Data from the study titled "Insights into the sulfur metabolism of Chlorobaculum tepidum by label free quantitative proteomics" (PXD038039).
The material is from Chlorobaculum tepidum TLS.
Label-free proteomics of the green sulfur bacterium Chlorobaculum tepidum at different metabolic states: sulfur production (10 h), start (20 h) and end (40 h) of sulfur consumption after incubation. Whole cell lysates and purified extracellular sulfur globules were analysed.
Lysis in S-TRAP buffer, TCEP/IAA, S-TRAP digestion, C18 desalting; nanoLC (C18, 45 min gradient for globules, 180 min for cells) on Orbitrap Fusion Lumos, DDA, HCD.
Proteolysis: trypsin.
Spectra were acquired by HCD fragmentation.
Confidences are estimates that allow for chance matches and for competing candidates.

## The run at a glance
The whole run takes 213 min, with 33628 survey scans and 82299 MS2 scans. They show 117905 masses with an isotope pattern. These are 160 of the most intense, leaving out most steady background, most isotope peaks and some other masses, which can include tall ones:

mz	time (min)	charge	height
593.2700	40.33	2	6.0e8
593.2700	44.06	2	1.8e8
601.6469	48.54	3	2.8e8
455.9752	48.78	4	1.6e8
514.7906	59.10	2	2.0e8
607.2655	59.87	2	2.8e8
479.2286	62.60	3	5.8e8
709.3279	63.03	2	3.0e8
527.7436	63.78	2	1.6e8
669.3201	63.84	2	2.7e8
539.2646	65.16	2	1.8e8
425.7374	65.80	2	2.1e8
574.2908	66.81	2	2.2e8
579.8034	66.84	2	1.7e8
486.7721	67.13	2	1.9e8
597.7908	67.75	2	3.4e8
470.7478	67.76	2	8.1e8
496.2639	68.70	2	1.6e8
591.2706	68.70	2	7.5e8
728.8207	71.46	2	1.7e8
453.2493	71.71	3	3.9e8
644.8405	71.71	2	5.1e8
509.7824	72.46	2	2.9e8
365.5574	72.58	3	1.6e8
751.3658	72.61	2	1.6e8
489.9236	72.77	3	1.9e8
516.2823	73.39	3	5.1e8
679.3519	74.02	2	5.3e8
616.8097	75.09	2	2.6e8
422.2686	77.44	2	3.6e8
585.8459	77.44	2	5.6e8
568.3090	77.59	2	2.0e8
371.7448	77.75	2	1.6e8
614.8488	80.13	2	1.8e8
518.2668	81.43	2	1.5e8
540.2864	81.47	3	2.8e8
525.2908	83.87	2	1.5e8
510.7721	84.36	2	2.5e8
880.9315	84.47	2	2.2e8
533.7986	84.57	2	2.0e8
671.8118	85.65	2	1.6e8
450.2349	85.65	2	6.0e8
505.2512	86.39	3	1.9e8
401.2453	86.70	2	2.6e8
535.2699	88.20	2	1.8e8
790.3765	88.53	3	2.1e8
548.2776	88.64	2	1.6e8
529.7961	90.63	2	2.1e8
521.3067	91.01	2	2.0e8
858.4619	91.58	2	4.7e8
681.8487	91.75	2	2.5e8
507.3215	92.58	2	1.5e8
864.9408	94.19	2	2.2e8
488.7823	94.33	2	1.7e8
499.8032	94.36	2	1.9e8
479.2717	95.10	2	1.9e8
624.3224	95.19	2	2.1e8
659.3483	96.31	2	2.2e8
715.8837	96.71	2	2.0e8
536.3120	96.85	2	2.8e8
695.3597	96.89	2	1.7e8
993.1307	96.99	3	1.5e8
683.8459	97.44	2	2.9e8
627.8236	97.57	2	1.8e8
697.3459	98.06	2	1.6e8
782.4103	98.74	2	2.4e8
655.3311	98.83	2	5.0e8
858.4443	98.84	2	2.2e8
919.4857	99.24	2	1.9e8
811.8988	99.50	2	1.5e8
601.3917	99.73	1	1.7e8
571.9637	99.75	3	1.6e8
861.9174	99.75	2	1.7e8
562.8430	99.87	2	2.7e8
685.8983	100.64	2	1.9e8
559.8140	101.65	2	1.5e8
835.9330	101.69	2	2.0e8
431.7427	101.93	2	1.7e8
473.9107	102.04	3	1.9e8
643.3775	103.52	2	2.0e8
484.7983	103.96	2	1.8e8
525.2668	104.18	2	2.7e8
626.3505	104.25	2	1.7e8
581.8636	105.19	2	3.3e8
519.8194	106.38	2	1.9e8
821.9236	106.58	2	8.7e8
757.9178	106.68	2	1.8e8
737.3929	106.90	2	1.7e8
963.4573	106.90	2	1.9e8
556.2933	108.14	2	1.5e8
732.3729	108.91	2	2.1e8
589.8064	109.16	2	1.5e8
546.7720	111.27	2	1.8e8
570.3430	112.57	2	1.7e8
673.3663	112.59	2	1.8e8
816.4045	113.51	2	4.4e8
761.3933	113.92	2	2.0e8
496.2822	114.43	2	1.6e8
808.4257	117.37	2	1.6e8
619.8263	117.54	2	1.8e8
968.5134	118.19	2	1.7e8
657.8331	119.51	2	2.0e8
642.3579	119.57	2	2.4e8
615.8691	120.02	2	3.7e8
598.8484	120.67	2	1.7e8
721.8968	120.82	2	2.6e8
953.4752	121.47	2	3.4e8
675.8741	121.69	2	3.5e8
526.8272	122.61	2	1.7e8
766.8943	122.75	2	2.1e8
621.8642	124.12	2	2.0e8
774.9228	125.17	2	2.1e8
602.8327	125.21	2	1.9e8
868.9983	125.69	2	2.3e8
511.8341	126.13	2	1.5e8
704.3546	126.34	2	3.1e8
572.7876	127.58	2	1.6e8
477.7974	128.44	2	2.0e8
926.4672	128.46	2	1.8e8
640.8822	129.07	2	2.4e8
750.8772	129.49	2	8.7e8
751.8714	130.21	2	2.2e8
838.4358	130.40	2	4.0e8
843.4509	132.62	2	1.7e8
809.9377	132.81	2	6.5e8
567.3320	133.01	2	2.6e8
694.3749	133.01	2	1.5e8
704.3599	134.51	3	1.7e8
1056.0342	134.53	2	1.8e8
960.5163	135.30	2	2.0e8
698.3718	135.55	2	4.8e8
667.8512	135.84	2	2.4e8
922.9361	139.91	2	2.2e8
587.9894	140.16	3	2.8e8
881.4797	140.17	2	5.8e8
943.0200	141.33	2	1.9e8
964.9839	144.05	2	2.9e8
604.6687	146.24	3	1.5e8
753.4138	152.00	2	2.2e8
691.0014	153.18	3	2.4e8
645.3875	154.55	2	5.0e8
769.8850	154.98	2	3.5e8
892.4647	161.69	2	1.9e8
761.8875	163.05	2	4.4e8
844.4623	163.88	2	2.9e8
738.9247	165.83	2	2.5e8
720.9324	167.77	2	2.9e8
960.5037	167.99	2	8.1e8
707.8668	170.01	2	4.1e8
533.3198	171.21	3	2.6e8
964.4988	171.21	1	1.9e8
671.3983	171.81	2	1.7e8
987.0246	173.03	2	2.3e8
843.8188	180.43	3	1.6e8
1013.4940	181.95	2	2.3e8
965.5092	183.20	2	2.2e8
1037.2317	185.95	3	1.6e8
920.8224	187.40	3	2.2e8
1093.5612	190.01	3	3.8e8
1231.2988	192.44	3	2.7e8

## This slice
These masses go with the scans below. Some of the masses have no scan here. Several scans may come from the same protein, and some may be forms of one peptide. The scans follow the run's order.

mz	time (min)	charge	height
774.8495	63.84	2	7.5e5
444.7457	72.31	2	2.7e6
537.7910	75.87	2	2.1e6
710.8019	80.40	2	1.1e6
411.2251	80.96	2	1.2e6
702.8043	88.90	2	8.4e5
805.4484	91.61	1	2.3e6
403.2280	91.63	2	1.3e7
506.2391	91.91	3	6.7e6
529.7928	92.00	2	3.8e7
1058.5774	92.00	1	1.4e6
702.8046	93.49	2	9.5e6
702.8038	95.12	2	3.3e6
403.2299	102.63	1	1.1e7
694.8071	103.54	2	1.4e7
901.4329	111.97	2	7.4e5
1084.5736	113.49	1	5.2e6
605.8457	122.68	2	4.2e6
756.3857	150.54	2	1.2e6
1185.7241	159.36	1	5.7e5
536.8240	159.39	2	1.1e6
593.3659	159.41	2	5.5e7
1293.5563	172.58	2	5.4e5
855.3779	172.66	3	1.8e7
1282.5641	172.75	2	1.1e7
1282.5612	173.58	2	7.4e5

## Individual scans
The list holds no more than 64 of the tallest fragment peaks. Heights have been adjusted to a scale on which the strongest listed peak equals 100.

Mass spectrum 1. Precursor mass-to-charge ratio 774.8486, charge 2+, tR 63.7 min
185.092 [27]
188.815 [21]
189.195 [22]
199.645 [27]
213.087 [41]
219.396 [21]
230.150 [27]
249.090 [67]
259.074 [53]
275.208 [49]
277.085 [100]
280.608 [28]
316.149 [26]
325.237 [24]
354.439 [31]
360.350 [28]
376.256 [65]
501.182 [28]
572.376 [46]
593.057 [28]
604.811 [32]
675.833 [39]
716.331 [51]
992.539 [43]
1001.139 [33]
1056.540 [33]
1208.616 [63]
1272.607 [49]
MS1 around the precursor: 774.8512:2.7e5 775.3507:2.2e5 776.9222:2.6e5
Top hit: M(+15.99)ETDGTFDM(+15.99)ITKK
Confidence: 90%
Fragment annotation:
275.208	y2 +KK
376.256	y3 +T
1056.540	y9
1272.607	y11 +TD
277.085	b2 +M(+15.99)E
572.376	y5-CH4SO
992.539	y9-CH4SO
1208.616	y11-CH4SO
213.087	b2-CH4SO
259.074	b2-H2O
249.090	a2

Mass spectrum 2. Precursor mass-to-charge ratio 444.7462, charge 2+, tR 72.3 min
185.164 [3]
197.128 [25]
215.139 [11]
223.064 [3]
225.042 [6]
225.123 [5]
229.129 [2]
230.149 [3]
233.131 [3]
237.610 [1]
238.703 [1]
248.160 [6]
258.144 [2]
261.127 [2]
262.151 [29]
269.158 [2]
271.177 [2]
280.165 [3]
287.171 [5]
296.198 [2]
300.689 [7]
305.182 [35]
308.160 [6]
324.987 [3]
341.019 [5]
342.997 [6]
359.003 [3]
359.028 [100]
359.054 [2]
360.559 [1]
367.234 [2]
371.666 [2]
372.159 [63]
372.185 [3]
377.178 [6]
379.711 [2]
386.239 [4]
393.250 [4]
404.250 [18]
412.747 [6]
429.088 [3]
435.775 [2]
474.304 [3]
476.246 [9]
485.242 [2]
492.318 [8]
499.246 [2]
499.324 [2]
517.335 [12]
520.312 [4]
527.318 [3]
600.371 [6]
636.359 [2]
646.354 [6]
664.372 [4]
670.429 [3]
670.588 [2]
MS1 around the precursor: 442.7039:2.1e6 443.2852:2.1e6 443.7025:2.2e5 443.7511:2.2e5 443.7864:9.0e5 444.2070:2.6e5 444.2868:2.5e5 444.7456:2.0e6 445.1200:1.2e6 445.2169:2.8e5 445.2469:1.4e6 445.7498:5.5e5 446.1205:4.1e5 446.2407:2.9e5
Top hit: (-18.01)-EIM(+15.99)LVGTK
Confidence: 75%
Alternative assignments: anything else (25%)
Fragment annotation:
248.160	y2 +TK
305.182	y3 +G
404.250	y4 +V
517.335	y5 +L
664.372	y6 +M(+15.99)
225.123	b2 +(-18.01)-EI
372.159	b3 +M(+15.99)
485.242	b4 +L
230.149	y2-H2O
287.171	y3-H2O
386.239	y4-H2O
499.324	y5-H2O
600.371	y6-CH4SO
646.354	y6-H2O
308.160	b3-CH4SO
520.312	b5-CH4SO
197.128	a2
412.747	p-CH4SO^2
233.131	internal IM(+15.99)-CO
258.144	internal VGT
261.127	internal IM(+15.99)

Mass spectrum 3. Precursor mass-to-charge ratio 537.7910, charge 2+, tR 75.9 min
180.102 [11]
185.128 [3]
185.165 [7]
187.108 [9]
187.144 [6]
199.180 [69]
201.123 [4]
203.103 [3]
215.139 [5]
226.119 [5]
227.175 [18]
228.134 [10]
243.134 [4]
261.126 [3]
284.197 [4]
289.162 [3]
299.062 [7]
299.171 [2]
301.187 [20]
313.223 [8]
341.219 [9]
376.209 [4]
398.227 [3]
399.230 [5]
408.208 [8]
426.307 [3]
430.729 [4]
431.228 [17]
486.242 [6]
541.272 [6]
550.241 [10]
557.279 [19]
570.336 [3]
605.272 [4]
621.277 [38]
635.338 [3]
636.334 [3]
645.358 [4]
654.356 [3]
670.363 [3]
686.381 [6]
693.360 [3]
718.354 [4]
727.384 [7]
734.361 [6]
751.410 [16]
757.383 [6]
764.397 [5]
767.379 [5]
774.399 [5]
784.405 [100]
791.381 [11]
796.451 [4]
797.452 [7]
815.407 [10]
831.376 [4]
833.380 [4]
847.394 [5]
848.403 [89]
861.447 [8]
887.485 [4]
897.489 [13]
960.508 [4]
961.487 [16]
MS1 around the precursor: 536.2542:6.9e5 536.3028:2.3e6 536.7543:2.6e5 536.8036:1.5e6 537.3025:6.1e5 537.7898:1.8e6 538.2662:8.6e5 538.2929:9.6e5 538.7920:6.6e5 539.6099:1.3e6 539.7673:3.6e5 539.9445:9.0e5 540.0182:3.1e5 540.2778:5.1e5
Top hit: ILGGIANM(+15.99)NR
Confidence: 99%
Fragment annotation:
289.162	y2 +NR
550.241	y4 +NM(+15.99)
621.277	y5 +A
734.361	y6 +I
791.381	y7 +G
848.403	y8 +G
961.487	y9 +L
227.175	b2 +IL
284.197	b3 +G
341.219	b4 +G
486.242	y4-CH4SO
557.279	y5-CH4SO
670.363	y6-CH4SO
727.384	y7-CH4SO
784.405	y8-CH4SO
831.376	y8-NH3
897.489	y9-CH4SO
199.180	a2
313.223	a4
228.134	internal LGG
299.171	internal IAN
Another precursor seems to contribute: SVLESSGLPGK/2 at m/z 537.30, with b2 187.108, y3 301.187, y7 645.358, y8 774.399, y9 887.485

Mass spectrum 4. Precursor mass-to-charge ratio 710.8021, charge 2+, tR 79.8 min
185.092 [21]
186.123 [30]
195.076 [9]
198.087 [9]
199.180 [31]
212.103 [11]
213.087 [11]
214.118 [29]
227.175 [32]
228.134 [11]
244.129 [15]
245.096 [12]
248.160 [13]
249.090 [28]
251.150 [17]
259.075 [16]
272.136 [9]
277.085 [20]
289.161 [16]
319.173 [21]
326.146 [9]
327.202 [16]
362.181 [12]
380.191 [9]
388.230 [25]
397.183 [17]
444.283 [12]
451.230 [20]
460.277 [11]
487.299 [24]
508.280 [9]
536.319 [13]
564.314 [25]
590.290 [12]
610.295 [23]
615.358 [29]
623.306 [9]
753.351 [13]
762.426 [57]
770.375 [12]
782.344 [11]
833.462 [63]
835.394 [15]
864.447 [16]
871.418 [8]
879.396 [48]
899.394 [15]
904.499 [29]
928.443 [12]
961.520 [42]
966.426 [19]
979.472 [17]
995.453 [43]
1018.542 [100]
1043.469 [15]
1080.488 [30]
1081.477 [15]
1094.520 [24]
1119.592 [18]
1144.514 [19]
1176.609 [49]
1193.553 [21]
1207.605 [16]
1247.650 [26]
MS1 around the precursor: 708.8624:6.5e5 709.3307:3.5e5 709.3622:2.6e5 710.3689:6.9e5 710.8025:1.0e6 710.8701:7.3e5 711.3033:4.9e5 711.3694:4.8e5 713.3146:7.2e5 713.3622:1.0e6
Against scan 1, this peptide measures about 128.09 Da lighter. Recurring here: scan 1's b2. Shifted by that mass: that scan's y3 to 248.160 (y2 here), y9 to 928.443 (y8 here), y11 to 1144.514 (y10 here).
Top hit: M(+15.99)ETDGTFDM(+15.99)ITK
Confidence: 90%
Fragment annotation:
248.160	y2 +TK
508.280	y4 +M(+15.99)I
623.306	y5 +D
770.375	y6 +F
871.418	y7 +T
928.443	y8 +G
1043.469	y9 +D
1144.514	y10 +T
277.085	b2 +M(+15.99)E
444.283	y4-CH4SO
753.351	y6-NH3
864.447	y8-CH4SO
979.472	y9-CH4SO
213.087	b2-CH4SO
259.075	b2-H2O
249.090	a2
Another precursor seems to contribute: TAAGTGGAAFQVVNR/2 at m/z 710.37, with b3 244.129, y2 289.161, y3 388.230, y4 487.299, y5 615.358, y6 762.426, y7 833.462, y8 904.499, y9 961.520, y10 1018.542, y11 1119.592, y12 1176.609, y13 1247.650

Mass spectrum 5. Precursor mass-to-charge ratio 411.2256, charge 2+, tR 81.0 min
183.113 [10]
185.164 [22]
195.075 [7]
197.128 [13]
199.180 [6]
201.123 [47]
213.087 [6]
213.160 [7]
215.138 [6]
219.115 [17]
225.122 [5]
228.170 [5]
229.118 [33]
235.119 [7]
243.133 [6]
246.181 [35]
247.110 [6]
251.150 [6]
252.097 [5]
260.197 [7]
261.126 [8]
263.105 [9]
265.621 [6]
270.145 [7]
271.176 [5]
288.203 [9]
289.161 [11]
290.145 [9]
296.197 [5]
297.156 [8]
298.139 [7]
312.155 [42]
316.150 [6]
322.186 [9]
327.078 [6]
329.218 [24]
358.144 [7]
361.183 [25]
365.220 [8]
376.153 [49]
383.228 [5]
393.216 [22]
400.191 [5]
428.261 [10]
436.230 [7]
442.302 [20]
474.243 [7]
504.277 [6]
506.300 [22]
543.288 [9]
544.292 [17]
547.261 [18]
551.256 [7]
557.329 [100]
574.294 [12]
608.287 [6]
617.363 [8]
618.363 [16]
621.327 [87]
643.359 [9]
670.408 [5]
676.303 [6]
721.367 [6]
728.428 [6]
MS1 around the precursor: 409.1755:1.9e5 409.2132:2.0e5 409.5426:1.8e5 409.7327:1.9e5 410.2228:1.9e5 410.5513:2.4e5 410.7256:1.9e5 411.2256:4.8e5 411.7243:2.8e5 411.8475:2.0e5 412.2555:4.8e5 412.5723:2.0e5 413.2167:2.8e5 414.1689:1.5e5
Top hit: SIDLM(+15.99)VK
Confidence: 98%
Fragment annotation:
246.181	y2 +VK
393.216	y3 +M(+15.99)
506.300	y4 +L
621.327	y5 +D
201.123	b2 +SI
316.150	b3 +D
228.170	y2-H2O
329.218	y3-CH4SO
442.302	y4-CH4SO
557.329	y5-CH4SO
670.408	y6-CH4SO
183.113	b2-H2O
298.139	b3-H2O
376.153	internal DLM(+15.99)

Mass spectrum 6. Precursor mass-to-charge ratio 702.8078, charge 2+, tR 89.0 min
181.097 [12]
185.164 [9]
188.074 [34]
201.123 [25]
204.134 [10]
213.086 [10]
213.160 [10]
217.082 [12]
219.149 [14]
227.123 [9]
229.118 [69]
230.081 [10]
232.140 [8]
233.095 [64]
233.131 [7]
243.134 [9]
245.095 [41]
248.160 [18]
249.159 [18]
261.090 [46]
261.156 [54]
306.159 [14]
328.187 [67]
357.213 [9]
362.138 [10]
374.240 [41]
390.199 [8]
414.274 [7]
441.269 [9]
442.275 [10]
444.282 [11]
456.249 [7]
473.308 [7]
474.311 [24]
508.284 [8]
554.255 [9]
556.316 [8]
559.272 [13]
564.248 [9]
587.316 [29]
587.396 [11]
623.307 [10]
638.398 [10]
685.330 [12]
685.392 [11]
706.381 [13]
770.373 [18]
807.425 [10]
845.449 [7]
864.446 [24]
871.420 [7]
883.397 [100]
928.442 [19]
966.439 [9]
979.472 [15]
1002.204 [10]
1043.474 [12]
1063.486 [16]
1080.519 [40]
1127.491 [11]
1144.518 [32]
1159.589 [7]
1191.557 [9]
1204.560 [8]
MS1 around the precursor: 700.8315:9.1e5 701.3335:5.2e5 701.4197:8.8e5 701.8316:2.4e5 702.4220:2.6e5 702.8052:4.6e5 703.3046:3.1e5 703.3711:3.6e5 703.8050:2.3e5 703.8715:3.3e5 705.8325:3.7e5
Against scan 4, the neutral mass is about 15.99 Da lighter. Recurring here: scan 4's y2, y4, y5, y6, y7, y8, y9 and y10. Shifted by that mass: that scan's b2 to 261.090.
Top hit: METDGTFDM(+15.99)ITK
Confidence: 99%
Fragment annotation:
248.160	y2 +TK
508.284	y4 +M(+15.99)I
623.307	y5 +D
770.373	y6 +F
871.420	y7 +T
928.442	y8 +G
1043.474	y9 +D
1144.518	y10 +T
261.090	b2 +ME
362.138	b3 +T
444.282	y4-CH4SO
706.381	y6-CH4SO
807.425	y7-CH4SO
864.446	y8-CH4SO
979.472	y9-CH4SO
1080.519	y10-CH4SO
1127.491	y10-NH3
564.248	y10-NH3^2
233.095	a2

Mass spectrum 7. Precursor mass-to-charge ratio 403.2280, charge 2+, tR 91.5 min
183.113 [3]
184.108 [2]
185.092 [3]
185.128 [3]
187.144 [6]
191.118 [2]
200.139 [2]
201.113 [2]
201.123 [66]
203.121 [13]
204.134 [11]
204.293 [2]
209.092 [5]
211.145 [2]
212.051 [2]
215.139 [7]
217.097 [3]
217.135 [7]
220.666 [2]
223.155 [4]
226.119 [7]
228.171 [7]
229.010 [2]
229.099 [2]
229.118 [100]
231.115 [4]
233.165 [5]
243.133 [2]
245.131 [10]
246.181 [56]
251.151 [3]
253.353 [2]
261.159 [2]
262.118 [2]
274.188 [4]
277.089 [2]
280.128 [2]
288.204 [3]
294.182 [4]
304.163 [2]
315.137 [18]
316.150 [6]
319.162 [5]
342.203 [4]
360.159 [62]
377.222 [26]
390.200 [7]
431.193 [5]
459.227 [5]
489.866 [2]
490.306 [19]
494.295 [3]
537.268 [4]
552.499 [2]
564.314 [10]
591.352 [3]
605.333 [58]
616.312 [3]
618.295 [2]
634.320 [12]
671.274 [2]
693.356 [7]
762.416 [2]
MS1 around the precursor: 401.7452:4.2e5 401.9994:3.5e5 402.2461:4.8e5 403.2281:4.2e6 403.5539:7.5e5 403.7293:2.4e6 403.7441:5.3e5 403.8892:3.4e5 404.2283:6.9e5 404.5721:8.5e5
Relative to scan 5, this peptide measures about 16.00 Da lighter. Shared peaks include that scan's b2, b3 and y2. Shifted by that mass: that scan's y3 to 377.222, y4 to 490.306, y5 to 605.333.
Top hit: SIDLMVK
Confidence: 98%
Fragment annotation:
246.181	y2 +VK
377.222	y3 +M
490.306	y4 +L
605.333	y5 +D
201.123	b2 +SI
316.150	b3 +D
228.171	y2-H2O
183.113	b2-H2O
342.203	internal IDL
360.159	internal DLM
459.227	internal DLMV

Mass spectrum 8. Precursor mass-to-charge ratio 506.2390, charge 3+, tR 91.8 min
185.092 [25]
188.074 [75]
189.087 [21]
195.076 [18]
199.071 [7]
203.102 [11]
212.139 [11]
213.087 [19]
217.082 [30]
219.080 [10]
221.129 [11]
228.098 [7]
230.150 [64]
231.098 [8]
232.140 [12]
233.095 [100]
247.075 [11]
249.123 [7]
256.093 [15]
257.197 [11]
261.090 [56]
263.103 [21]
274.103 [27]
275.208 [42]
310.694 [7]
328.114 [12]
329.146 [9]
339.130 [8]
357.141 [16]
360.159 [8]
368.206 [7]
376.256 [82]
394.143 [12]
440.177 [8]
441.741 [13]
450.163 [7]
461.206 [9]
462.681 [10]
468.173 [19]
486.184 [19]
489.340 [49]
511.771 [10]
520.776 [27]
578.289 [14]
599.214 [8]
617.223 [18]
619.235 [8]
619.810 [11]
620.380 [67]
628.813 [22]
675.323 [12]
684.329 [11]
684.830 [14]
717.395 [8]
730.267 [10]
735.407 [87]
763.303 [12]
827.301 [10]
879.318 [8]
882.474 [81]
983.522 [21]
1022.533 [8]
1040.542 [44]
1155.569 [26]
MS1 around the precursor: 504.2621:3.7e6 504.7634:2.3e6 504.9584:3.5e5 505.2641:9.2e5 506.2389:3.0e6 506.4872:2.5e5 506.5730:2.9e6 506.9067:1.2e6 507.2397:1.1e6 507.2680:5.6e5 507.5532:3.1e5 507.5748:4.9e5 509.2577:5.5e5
Relative to scan 6, this peptide measures about 112.09 Da heavier. Shared peaks include that scan's b2. Shifted by that mass: scan 6's y4 to 620.380 (y5 here), y5 to 735.407 (y6 here), y6 to 882.474 (y7 here), y7 to 983.522 (y8 here), y8 to 1040.542 (y9 here).
Top hit: METDGTFDMITKK
Confidence: 99%
Fragment annotation:
275.208	y2 +KK
376.256	y3 +T
489.340	y4 +I
620.380	y5 +M
310.694	y5^2
735.407	y6 +D
368.206	y6^2
882.474	y7 +F
441.741	y7^2
983.522	y8 +T
1040.542	y9 +G
520.776	y9^2
1155.569	y10 +D
578.289	y10^2
628.813	y11^2 +T
261.090	b2 +ME
257.197	y2-H2O
717.395	y6-H2O
1022.533	y9-H2O
511.771	y9-H2O^2
619.810	y11-H2O^2
684.329	y12-H2O^2
617.223	b6-H2O
879.318	b8-H2O
233.095	a2
189.087	internal TD-CO
199.071	internal TD-H2O
203.102	internal ET-CO
212.139	internal TK-H2O
213.087	internal ET-H2O
217.082	internal TD
219.080	internal DM-CO
221.129	internal TF-CO
230.150	internal TK
231.098	internal ET
247.075	internal DM
249.123	internal TF
256.093	internal TDG-H2O
263.103	internal FD
274.103	internal TDG
360.159	internal DMI
394.143	internal FDM
461.206	internal DMIT
684.830	y12-H2O^2+i

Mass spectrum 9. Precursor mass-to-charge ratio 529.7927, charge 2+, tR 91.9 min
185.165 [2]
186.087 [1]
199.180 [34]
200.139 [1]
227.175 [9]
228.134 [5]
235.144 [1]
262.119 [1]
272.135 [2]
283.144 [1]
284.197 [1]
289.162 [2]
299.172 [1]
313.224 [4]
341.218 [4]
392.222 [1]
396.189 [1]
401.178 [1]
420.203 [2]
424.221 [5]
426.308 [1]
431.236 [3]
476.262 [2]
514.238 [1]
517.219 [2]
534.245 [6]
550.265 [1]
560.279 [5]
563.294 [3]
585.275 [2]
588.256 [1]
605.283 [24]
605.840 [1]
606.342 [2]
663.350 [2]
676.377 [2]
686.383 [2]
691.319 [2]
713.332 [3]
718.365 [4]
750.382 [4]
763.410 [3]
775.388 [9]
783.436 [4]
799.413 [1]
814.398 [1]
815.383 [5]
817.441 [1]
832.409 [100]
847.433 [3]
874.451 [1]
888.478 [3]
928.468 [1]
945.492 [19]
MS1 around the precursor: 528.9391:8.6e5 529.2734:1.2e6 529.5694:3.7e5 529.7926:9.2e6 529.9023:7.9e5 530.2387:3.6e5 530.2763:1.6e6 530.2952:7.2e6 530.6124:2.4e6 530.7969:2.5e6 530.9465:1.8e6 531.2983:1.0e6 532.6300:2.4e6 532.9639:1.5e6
Compared with scan 3, this peptide measures about 16.00 Da lighter. Shared peaks include scan 3's b2, b3, b4 and y2. Moved by the same mass: scan 3's y4 to 534.245, y5 to 605.283, y6 to 718.365, y7 to 775.388, y8 to 832.409.
Top hit: ILGGIANMNR
Confidence: 99%
Fragment annotation:
289.162	y2 +NR
420.203	y3 +M
534.245	y4 +N
605.283	y5 +A
718.365	y6 +I
775.388	y7 +G
832.409	y8 +G
945.492	y9 +L
227.175	b2 +IL
284.197	b3 +G
341.218	b4 +G
272.135	y2-NH3
517.219	y4-NH3
588.256	y5-NH3
815.383	y8-NH3
928.468	y9-NH3
199.180	a2
313.224	a4
186.087	internal AN
228.134	internal LGG
299.172	internal IAN
Another precursor seems to contribute: QRNDAQISLSPGFR/3 at m/z 530.28, with y4 476.262, b4 514.238, y5 563.294, b5 585.275, y6 676.377, b6 713.332, y7 763.410

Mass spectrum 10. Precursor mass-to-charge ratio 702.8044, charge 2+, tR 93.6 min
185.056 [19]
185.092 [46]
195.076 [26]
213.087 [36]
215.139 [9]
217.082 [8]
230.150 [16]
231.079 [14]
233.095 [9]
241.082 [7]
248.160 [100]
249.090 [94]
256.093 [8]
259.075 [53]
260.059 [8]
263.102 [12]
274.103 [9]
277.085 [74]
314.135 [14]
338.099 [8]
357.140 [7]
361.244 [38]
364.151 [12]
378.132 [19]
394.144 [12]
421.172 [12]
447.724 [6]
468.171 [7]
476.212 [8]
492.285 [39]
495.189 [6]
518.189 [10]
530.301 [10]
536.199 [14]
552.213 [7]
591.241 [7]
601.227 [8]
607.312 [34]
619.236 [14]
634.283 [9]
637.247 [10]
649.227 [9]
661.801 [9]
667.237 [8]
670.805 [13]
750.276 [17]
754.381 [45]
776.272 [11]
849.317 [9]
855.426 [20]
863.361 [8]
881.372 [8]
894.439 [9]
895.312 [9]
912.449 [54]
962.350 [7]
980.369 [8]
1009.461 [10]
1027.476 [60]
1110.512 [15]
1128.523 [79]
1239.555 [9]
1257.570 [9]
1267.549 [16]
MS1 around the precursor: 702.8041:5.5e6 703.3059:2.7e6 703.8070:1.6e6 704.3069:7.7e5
Compared with scan 4, the neutral mass is about 16.00 Da lighter. Shared peaks include scan 4's b2 and y2. Shifted by that mass: scan 4's y4 to 492.285, y5 to 607.312, y6 to 754.381, y7 to 855.426, y8 to 912.449.
Top hit: M(+15.99)ETDGTFDMITK
Confidence: 99%
Fragment annotation:
248.160	y2 +TK
361.244	y3 +I
492.285	y4 +M
607.312	y5 +D
754.381	y6 +F
855.426	y7 +T
912.449	y8 +G
1027.476	y9 +D
1128.523	y10 +T
1257.570	y11 +E
277.085	b2 +M(+15.99)E
378.132	b3 +T
230.150	y2-H2O
894.439	y8-H2O
447.724	y8-H2O^2
1009.461	y9-H2O
1110.512	y10-H2O
1239.555	y11-H2O
213.087	b2-CH4SO
259.075	b2-H2O
314.135	b3-CH4SO
895.312	b8-H2O
980.369	b9-CH4SO
249.090	a2
670.805	p-CH4SO^2
215.139	internal IT
217.082	internal TD
256.093	internal TDG-H2O
263.102	internal FD
274.103	internal TDG
364.151	internal TFD
394.144	internal FDM
421.172	internal DGTF
495.189	internal TFDM

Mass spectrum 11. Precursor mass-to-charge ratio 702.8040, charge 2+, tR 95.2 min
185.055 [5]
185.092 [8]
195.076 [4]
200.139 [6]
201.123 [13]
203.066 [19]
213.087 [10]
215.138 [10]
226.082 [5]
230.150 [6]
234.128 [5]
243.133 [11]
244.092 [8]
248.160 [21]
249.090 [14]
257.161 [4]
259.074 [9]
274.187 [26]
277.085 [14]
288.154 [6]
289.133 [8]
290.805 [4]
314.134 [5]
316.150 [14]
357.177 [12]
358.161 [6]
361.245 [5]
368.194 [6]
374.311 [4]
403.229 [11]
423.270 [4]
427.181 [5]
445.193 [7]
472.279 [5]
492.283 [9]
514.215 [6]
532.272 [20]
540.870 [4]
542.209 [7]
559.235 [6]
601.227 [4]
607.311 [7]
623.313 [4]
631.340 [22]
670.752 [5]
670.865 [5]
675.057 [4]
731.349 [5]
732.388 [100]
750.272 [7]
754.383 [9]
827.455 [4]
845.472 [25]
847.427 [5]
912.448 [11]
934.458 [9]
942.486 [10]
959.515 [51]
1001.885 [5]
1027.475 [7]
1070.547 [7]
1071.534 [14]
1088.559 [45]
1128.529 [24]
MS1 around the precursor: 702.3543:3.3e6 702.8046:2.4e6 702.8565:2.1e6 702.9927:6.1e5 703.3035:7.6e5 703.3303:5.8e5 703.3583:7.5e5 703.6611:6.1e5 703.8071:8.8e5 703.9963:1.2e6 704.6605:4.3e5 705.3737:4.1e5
Same precursor as scan 10, but 2 min later. The peaks in common include scan 10's y2, y3, y4, y5, y6, y8, y9 and y10.
Top hit: M(+15.99)ETDGTFDMITK
Confidence: 99%
Fragment annotation:
248.160	y2 +TK
361.245	y3 +I
492.283	y4 +M
607.311	y5 +D
754.383	y6 +F
912.448	y8 +GT
1027.475	y9 +D
1128.529	y10 +T
277.085	b2 +M(+15.99)E
230.150	y2-H2O
213.087	b2-CH4SO
259.074	b2-H2O
314.134	b3-CH4SO
249.090	a2
Another precursor seems to contribute: SDIENITVEEVR/2 at m/z 702.35, with b2 203.066, y2 274.187, b3 316.150, y3 403.229, b4 445.193, y4 532.272, b5 559.235, y5 631.340, y6 732.388, y7 845.472, y8 959.515, y9 1088.559

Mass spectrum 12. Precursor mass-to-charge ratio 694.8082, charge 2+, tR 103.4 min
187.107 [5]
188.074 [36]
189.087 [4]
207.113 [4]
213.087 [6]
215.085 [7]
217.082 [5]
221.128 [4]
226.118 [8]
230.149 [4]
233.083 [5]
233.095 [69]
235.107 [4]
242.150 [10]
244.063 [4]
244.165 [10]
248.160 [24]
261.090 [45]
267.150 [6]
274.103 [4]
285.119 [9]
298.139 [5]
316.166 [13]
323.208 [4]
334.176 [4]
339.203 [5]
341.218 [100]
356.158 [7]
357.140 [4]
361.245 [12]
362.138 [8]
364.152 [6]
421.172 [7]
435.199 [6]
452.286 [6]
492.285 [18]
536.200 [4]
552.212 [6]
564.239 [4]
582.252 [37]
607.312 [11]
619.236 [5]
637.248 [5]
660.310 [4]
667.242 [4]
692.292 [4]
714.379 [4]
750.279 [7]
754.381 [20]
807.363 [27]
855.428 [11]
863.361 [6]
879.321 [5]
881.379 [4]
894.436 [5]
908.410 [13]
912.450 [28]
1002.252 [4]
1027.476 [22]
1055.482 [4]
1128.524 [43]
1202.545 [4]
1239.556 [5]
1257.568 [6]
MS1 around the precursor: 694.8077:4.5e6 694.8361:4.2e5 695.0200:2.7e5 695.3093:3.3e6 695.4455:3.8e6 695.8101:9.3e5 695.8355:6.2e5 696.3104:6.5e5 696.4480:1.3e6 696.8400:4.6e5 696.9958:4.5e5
Compared with scan 11, the neutral mass is about 15.99 Da lighter. Shared peaks include scan 11's y2, y3, y4, y5, y6, y8, y9 and y10. Shifted by that mass: that scan's b2 to 261.090.
Top hit: METDGTFDMITK
Confidence: 99%
Fragment annotation:
248.160	y2 +TK
361.245	y3 +I
492.285	y4 +M
607.312	y5 +D
754.381	y6 +F
855.428	y7 +T
912.450	y8 +G
1027.476	y9 +D
1128.524	y10 +T
1257.568	y11 +E
261.090	b2 +ME
362.138	b3 +T
230.149	y2-H2O
894.436	y8-H2O
1239.556	y11-H2O
879.321	b8-H2O
233.095	a2
189.087	internal TD-CO
217.082	internal TD
274.103	internal TDG
364.152	internal TFD
421.172	internal DGTF

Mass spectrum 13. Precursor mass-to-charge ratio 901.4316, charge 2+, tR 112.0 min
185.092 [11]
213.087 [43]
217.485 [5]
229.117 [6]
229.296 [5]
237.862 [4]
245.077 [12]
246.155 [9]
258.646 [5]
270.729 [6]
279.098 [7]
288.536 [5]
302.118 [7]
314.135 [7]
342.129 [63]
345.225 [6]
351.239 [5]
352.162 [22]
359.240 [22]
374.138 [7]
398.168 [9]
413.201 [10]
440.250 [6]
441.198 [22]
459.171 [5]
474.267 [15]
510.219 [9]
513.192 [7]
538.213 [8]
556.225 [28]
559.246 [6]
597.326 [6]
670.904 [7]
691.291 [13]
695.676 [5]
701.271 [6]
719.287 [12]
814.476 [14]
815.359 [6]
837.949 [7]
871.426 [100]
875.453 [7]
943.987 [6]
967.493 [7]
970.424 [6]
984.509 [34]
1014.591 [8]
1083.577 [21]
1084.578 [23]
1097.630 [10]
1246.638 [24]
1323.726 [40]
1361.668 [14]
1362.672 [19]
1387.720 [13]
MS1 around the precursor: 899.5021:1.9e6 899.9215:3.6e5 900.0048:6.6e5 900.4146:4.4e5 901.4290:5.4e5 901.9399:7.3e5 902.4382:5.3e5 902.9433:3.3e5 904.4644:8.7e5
Top hit: PDEVDYVIPANDDAIR
Confidence: 99%
Fragment annotation:
359.240	y3 +AIR
474.267	y4 +D
871.426	y8
984.509	y9 +I
1083.577	y10 +V
1246.638	y11 +Y
1361.668	y12 +D
213.087	b2 +PD
342.129	b3 +E
441.198	b4 +V
556.225	b5 +D
719.287	b6 +Y
538.213	b5-H2O
701.271	b6-H2O
185.092	a2
314.135	a3
413.201	a4
691.291	a6
229.117	internal EV
245.077	internal DE
279.098	internal DY
398.168	internal PAND
459.171	internal DEVD
513.192	internal PANDD
1084.578	y10+i
1362.672	y12+i

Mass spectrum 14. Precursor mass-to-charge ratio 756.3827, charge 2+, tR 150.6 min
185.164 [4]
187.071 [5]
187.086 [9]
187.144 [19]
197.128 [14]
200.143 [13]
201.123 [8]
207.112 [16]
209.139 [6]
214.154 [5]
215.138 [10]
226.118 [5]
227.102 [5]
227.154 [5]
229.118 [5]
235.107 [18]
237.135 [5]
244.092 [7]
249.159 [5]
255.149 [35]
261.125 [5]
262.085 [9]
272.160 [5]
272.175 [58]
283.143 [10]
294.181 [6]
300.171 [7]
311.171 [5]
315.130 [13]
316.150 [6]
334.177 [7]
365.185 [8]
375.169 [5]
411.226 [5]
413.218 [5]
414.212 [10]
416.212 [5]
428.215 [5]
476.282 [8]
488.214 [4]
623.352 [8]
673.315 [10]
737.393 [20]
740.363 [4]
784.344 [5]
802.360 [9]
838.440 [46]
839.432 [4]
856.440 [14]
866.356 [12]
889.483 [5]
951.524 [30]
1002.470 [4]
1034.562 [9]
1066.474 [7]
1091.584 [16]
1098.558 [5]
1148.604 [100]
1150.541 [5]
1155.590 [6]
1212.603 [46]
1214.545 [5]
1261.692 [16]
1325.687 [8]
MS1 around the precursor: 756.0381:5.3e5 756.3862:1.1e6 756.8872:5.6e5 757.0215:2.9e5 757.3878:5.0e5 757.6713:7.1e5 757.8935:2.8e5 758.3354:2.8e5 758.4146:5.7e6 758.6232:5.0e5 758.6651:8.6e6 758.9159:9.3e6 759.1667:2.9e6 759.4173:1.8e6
Top hit: WLGGM(+15.99)LTNFSTIR
Confidence: 90%
Fragment annotation:
476.282	y4
623.352	y5 +F
737.393	y6 +N
838.440	y7 +T
951.524	y8 +L
1098.558	y9 +M(+15.99)
1155.590	y10 +G
1212.603	y11 +G
1325.687	y12 +L
300.171	b2 +WL
414.212	b4 +GG
1034.562	y9-CH4SO
1091.584	y10-CH4SO
1148.604	y11-CH4SO
1261.692	y12-CH4SO
272.175	a2
262.085	internal GGM(+15.99)
375.169	internal LGGM(+15.99)
Another precursor seems to contribute: TLGEQIDVPVFSIEEQDAM(+15.99)K/3 at m/z 755.70, with b2 215.138, b3 272.160, y3 365.185, b8 856.440, y7 866.356, y9 1066.474

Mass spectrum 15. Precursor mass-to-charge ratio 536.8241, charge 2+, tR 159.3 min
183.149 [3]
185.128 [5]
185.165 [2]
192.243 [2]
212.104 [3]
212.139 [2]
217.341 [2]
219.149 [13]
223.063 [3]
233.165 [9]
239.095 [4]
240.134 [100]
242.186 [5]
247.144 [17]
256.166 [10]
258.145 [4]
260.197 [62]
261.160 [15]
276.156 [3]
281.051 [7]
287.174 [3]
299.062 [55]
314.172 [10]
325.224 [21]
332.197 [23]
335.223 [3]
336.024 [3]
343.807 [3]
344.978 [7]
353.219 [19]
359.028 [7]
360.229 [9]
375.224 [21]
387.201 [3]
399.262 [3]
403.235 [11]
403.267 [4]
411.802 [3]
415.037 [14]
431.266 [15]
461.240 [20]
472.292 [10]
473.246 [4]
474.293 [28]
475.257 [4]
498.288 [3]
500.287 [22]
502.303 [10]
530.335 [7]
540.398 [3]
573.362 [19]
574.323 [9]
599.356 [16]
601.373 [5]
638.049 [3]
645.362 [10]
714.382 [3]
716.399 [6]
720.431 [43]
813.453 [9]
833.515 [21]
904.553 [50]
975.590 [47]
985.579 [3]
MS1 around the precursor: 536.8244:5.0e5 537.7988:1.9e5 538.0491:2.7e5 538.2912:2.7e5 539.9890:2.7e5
Top hit: PAALFVVDIK
Confidence: 99%
Fragment annotation:
260.197	y2 +IK
375.224	y3 +D
474.293	y4 +V
573.362	y5 +V
720.431	y6 +F
833.515	y7 +L
904.553	y8 +A
975.590	y9 +A
240.134	b3 +PAA
353.219	b4 +L
500.287	b5 +F
599.356	b6 +V
813.453	b8 +VD
242.186	y2-H2O
212.139	a3
325.224	a4
472.292	a5
185.128	internal AL
219.149	internal FV-CO
233.165	internal LF-CO
247.144	internal FV
256.166	internal AAL
261.160	internal LF
314.172	internal VVD
332.197	internal ALF
360.229	internal LFV
403.235	internal AALF
431.266	internal ALFV
461.240	internal FVVD

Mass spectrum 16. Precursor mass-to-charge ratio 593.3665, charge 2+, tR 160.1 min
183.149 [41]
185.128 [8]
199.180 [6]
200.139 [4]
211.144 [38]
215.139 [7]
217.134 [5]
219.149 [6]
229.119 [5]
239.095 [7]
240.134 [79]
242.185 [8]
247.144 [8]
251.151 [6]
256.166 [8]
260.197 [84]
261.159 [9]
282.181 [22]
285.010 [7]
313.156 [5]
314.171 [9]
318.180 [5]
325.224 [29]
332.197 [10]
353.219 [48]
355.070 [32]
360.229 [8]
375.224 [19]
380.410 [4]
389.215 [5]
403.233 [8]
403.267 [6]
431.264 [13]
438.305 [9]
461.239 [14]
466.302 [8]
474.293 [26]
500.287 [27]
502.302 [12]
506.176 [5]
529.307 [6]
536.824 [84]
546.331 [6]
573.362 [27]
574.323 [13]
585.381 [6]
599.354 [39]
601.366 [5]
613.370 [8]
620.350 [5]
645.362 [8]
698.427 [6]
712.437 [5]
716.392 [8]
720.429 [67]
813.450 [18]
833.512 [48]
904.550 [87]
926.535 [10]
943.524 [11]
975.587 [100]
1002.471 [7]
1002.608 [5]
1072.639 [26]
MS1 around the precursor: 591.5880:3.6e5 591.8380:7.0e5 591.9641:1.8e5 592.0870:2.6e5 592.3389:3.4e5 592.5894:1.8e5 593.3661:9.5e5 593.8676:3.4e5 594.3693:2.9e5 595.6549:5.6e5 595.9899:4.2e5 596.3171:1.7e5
Relative to scan 15, the neutral mass is about 113.08 Da heavier. The two peak together, so the shorter may have broken off the longer in the ion source. Recurring here: scan 15's y2, y3, y4, y5, y6, y7, y8 and y9. Moved by the same mass: that scan's b3 to 353.219 (b4 here), b4 to 466.302 (b5 here), b5 to 613.370 (b6 here), b6 to 712.437 (b7 here), b8 to 926.535 (b9 here).
Top hit: LPAALFVVDIK
Confidence: 99%
Fragment annotation:
260.197	y2 +IK
375.224	y3 +D
474.293	y4 +V
573.362	y5 +V
720.429	y6 +F
833.512	y7 +L
904.550	y8 +A
975.587	y9 +A
1072.639	y10 +P
536.824	y10^2
211.144	b2 +LP
282.181	b3 +A
353.219	b4 +A
466.302	b5 +L
613.370	b6 +F
712.437	b7 +V
926.535	b9 +VD
242.185	y2-H2O
183.149	a2
325.224	a4
438.305	a5
185.128	internal AL
219.149	internal FV-CO
229.119	internal DI
240.134	internal PAA
247.144	internal FV
256.166	internal AAL
261.159	internal LF
314.171	internal VVD
332.197	internal ALF
360.229	internal LFV
403.233	internal AALF
431.264	internal ALFV
461.239	internal FVVD
500.287	internal PAALF
599.354	internal PAALFV

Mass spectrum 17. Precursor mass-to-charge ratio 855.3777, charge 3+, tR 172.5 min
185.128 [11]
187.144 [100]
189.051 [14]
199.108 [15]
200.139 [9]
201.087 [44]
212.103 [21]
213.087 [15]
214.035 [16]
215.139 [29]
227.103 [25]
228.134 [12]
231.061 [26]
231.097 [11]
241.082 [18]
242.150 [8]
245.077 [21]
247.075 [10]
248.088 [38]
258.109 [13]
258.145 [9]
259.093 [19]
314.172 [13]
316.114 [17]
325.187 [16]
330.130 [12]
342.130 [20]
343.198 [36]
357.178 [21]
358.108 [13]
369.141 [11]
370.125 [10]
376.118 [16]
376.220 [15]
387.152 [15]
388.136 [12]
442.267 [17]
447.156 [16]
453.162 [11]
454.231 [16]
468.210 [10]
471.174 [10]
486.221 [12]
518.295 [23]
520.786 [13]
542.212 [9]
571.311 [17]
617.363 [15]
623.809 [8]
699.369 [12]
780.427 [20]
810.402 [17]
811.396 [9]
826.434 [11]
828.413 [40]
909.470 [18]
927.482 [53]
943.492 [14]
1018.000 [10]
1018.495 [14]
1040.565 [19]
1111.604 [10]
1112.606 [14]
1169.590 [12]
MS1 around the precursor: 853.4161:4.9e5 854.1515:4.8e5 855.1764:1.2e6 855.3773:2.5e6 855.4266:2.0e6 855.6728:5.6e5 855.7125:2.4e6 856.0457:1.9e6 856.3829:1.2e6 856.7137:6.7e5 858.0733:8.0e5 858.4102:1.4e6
Top hit: TLQVEQEVLAEMDEAAEEETAND
Confidence: 90%
Fragment annotation:
248.088	y2 +ND
215.139	b2 +TL
343.198	b3 +Q
442.267	b4 +V
571.311	b5 +E
699.369	b6 +Q
828.413	b7 +E
927.482	b8 +V
1040.565	b9 +L
1111.604	b10 +A
231.061	y2-NH3
325.187	b3-H2O
810.402	b7-H2O
909.470	b8-H2O
187.144	a2
314.172	internal LAE
316.114	internal DEA
330.130	internal AEE
357.178	internal QVE
358.108	internal EMD-H2O
369.141	internal EQE-H2O
370.125	internal EEE-H2O
376.118	internal EMD
387.152	internal EQE
388.136	internal EEE
447.156	internal AEMD
486.221	internal VEQE
Another precursor seems to contribute: TLPNLELHGLDM(+15.99)HIGSQIFDPEYYVAATQK/4 at m/z 854.93, with y3 376.220, y5 518.295, y6 617.363, y7 780.427, y8 943.492, y10 1169.590

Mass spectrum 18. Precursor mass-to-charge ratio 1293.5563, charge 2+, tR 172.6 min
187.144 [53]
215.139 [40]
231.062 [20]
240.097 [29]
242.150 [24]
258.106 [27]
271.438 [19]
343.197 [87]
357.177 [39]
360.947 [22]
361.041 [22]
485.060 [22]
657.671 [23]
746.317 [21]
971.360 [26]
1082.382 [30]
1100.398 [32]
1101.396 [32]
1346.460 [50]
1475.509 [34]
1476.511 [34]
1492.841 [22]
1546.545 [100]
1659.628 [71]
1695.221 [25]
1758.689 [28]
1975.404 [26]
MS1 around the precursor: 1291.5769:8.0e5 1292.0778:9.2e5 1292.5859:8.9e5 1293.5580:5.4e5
Top hit: TLQVEQEVLAEMDEAAEEETAND plus a sodium ion in place of a proton (+21.982 Da), site not determined
Confidence: 40%
Alternative assignments: anything else (60%)
Fragment annotation:
971.360	y9
1100.398	y10 +E
1346.460	y12 +MD
1475.509	y13 +E
1546.545	y14 +A
1659.628	y15 +L
1758.689	y16 +V
215.139	b2 +TL
343.197	b3 +Q
231.062	y2-NH3
1082.382	y10-H2O
187.144	a2
240.097	internal EQ-H2O
242.150	internal LQ
258.106	internal EQ
357.177	internal QVE
1101.396	y10+i
1476.511	y13+i

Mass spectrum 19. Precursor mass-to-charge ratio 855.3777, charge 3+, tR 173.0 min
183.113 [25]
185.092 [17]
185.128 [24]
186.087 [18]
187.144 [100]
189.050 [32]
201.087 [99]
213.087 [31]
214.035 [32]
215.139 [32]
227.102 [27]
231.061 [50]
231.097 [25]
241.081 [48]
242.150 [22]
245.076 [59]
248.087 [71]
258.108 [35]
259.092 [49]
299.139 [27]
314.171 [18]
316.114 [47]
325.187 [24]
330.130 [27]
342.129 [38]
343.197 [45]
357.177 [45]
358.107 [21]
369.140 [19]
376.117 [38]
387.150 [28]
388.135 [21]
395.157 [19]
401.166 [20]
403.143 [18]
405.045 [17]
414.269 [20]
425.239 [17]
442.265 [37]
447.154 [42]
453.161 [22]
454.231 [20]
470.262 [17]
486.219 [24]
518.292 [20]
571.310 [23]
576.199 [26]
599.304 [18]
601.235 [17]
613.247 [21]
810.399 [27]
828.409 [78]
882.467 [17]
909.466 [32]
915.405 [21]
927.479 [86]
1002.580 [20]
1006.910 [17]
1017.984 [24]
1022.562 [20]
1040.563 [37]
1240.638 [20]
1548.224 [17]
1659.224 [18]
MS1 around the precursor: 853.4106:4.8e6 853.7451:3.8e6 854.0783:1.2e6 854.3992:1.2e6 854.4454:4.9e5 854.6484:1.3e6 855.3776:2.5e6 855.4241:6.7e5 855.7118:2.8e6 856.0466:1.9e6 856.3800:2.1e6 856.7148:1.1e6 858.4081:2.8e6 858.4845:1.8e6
Same precursor as scan 17. Recurring here: that scan's b2, b3, b4, b5, b7, b8, b9 and y2.
Top hit: TLQVEQEVLAEMDEAAEEETAND
Confidence: 90%
Fragment annotation:
248.087	y2 +ND
215.139	b2 +TL
343.197	b3 +Q
442.265	b4 +V
571.310	b5 +E
828.409	b7 +QE
927.479	b8 +V
1040.563	b9 +L
1240.638	b11 +AE
231.061	y2-NH3
403.143	y4-NH3
325.187	b3-H2O
425.239	b4-NH3
810.399	b7-H2O
909.466	b8-H2O
187.144	a2
414.269	a4
314.171	internal LAE
316.114	internal DEA
330.130	internal AEE
357.177	internal QVE
358.107	internal EMD-H2O
369.140	internal EQE-H2O
376.117	internal EMD
387.150	internal EQE
388.135	internal EEE
401.166	internal EAAE
447.154	internal AEMD
470.262	internal LQVE
486.219	internal VEQE

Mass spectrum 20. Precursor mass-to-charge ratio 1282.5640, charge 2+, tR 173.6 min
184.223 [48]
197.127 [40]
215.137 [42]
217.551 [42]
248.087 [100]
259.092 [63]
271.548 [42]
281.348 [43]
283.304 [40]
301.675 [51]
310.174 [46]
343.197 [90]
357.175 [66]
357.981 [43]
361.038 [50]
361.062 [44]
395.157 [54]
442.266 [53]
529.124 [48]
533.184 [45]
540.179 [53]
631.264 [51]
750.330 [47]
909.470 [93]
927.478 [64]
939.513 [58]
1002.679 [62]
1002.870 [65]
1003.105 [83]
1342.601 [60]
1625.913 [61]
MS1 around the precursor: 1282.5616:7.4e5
Same neutral mass as scan 17, at another charge. The peaks in common include that scan's b2, b3, b4, b8 and y2.
Top hit: TLQVEQEVLAEMDEAAEEETAND
Confidence: 60%
Alternative assignments: anything else (40%)
Fragment annotation:
248.087	y2 +ND
215.137	b2 +TL
343.197	b3 +Q
442.266	b4 +V
927.478	b8
197.127	b2-H2O
909.470	b8-H2O
357.175	internal QVE

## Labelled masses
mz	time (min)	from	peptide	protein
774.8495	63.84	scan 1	M(+15.99)ETDGTFDM(+15.99)ITKK	rpsB
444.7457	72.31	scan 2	(-18.01)-EIM(+15.99)LVGTK (uncertain)	rpsB, if the peptide is right
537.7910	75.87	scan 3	ILGGIANM(+15.99)NR	rpsB
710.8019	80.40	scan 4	M(+15.99)ETDGTFDM(+15.99)ITK	rpsB
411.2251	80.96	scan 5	SIDLM(+15.99)VK	rpsB
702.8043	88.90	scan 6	METDGTFDM(+15.99)ITK	rpsB
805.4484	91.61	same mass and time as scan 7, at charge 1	SIDLMVK	rpsB
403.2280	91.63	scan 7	SIDLMVK	rpsB
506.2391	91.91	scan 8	METDGTFDMITKK	rpsB
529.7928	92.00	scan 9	ILGGIANMNR	rpsB
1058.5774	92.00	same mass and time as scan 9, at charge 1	ILGGIANMNR	rpsB
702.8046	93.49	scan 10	M(+15.99)ETDGTFDMITK	rpsB
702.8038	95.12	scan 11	M(+15.99)ETDGTFDMITK	rpsB
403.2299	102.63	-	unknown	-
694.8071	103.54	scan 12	METDGTFDMITK	rpsB
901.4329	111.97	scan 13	PDEVDYVIPANDDAIR	rpsB
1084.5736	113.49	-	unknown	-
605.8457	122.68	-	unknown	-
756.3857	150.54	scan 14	WLGGM(+15.99)LTNFSTIR	rpsB
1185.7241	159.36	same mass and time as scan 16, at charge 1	LPAALFVVDIK	rpsB
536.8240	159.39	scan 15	PAALFVVDIK	rpsB
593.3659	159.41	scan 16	LPAALFVVDIK	rpsB
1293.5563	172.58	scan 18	TLQVEQEVLAEMDEAAEEETAND and a sodium ion in place of a proton (+21.982 Da), position not fixed by the fragments (only a guess)	rpsB, if the peptide is right
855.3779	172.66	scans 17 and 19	TLQVEQEVLAEMDEAAEEETAND	rpsB
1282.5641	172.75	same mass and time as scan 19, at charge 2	TLQVEQEVLAEMDEAAEEETAND	rpsB
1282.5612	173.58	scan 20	TLQVEQEVLAEMDEAAEEETAND (uncertain)	rpsB, if the peptide is right

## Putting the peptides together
- Scans 1, 3, 4, 5, 6, 7, 8, 9, 10, 11, 12, 13, 14, 15, 16, 17 and 19: 9 peptides of Small ribosomal subunit protein uS2 (rpsB, Q8KBK6). These scans cover residues 97-109, 121-133, 148-168, 194-216 and 227-249 of its 249 residues. Scans 2, 18 and 20 may belong here too.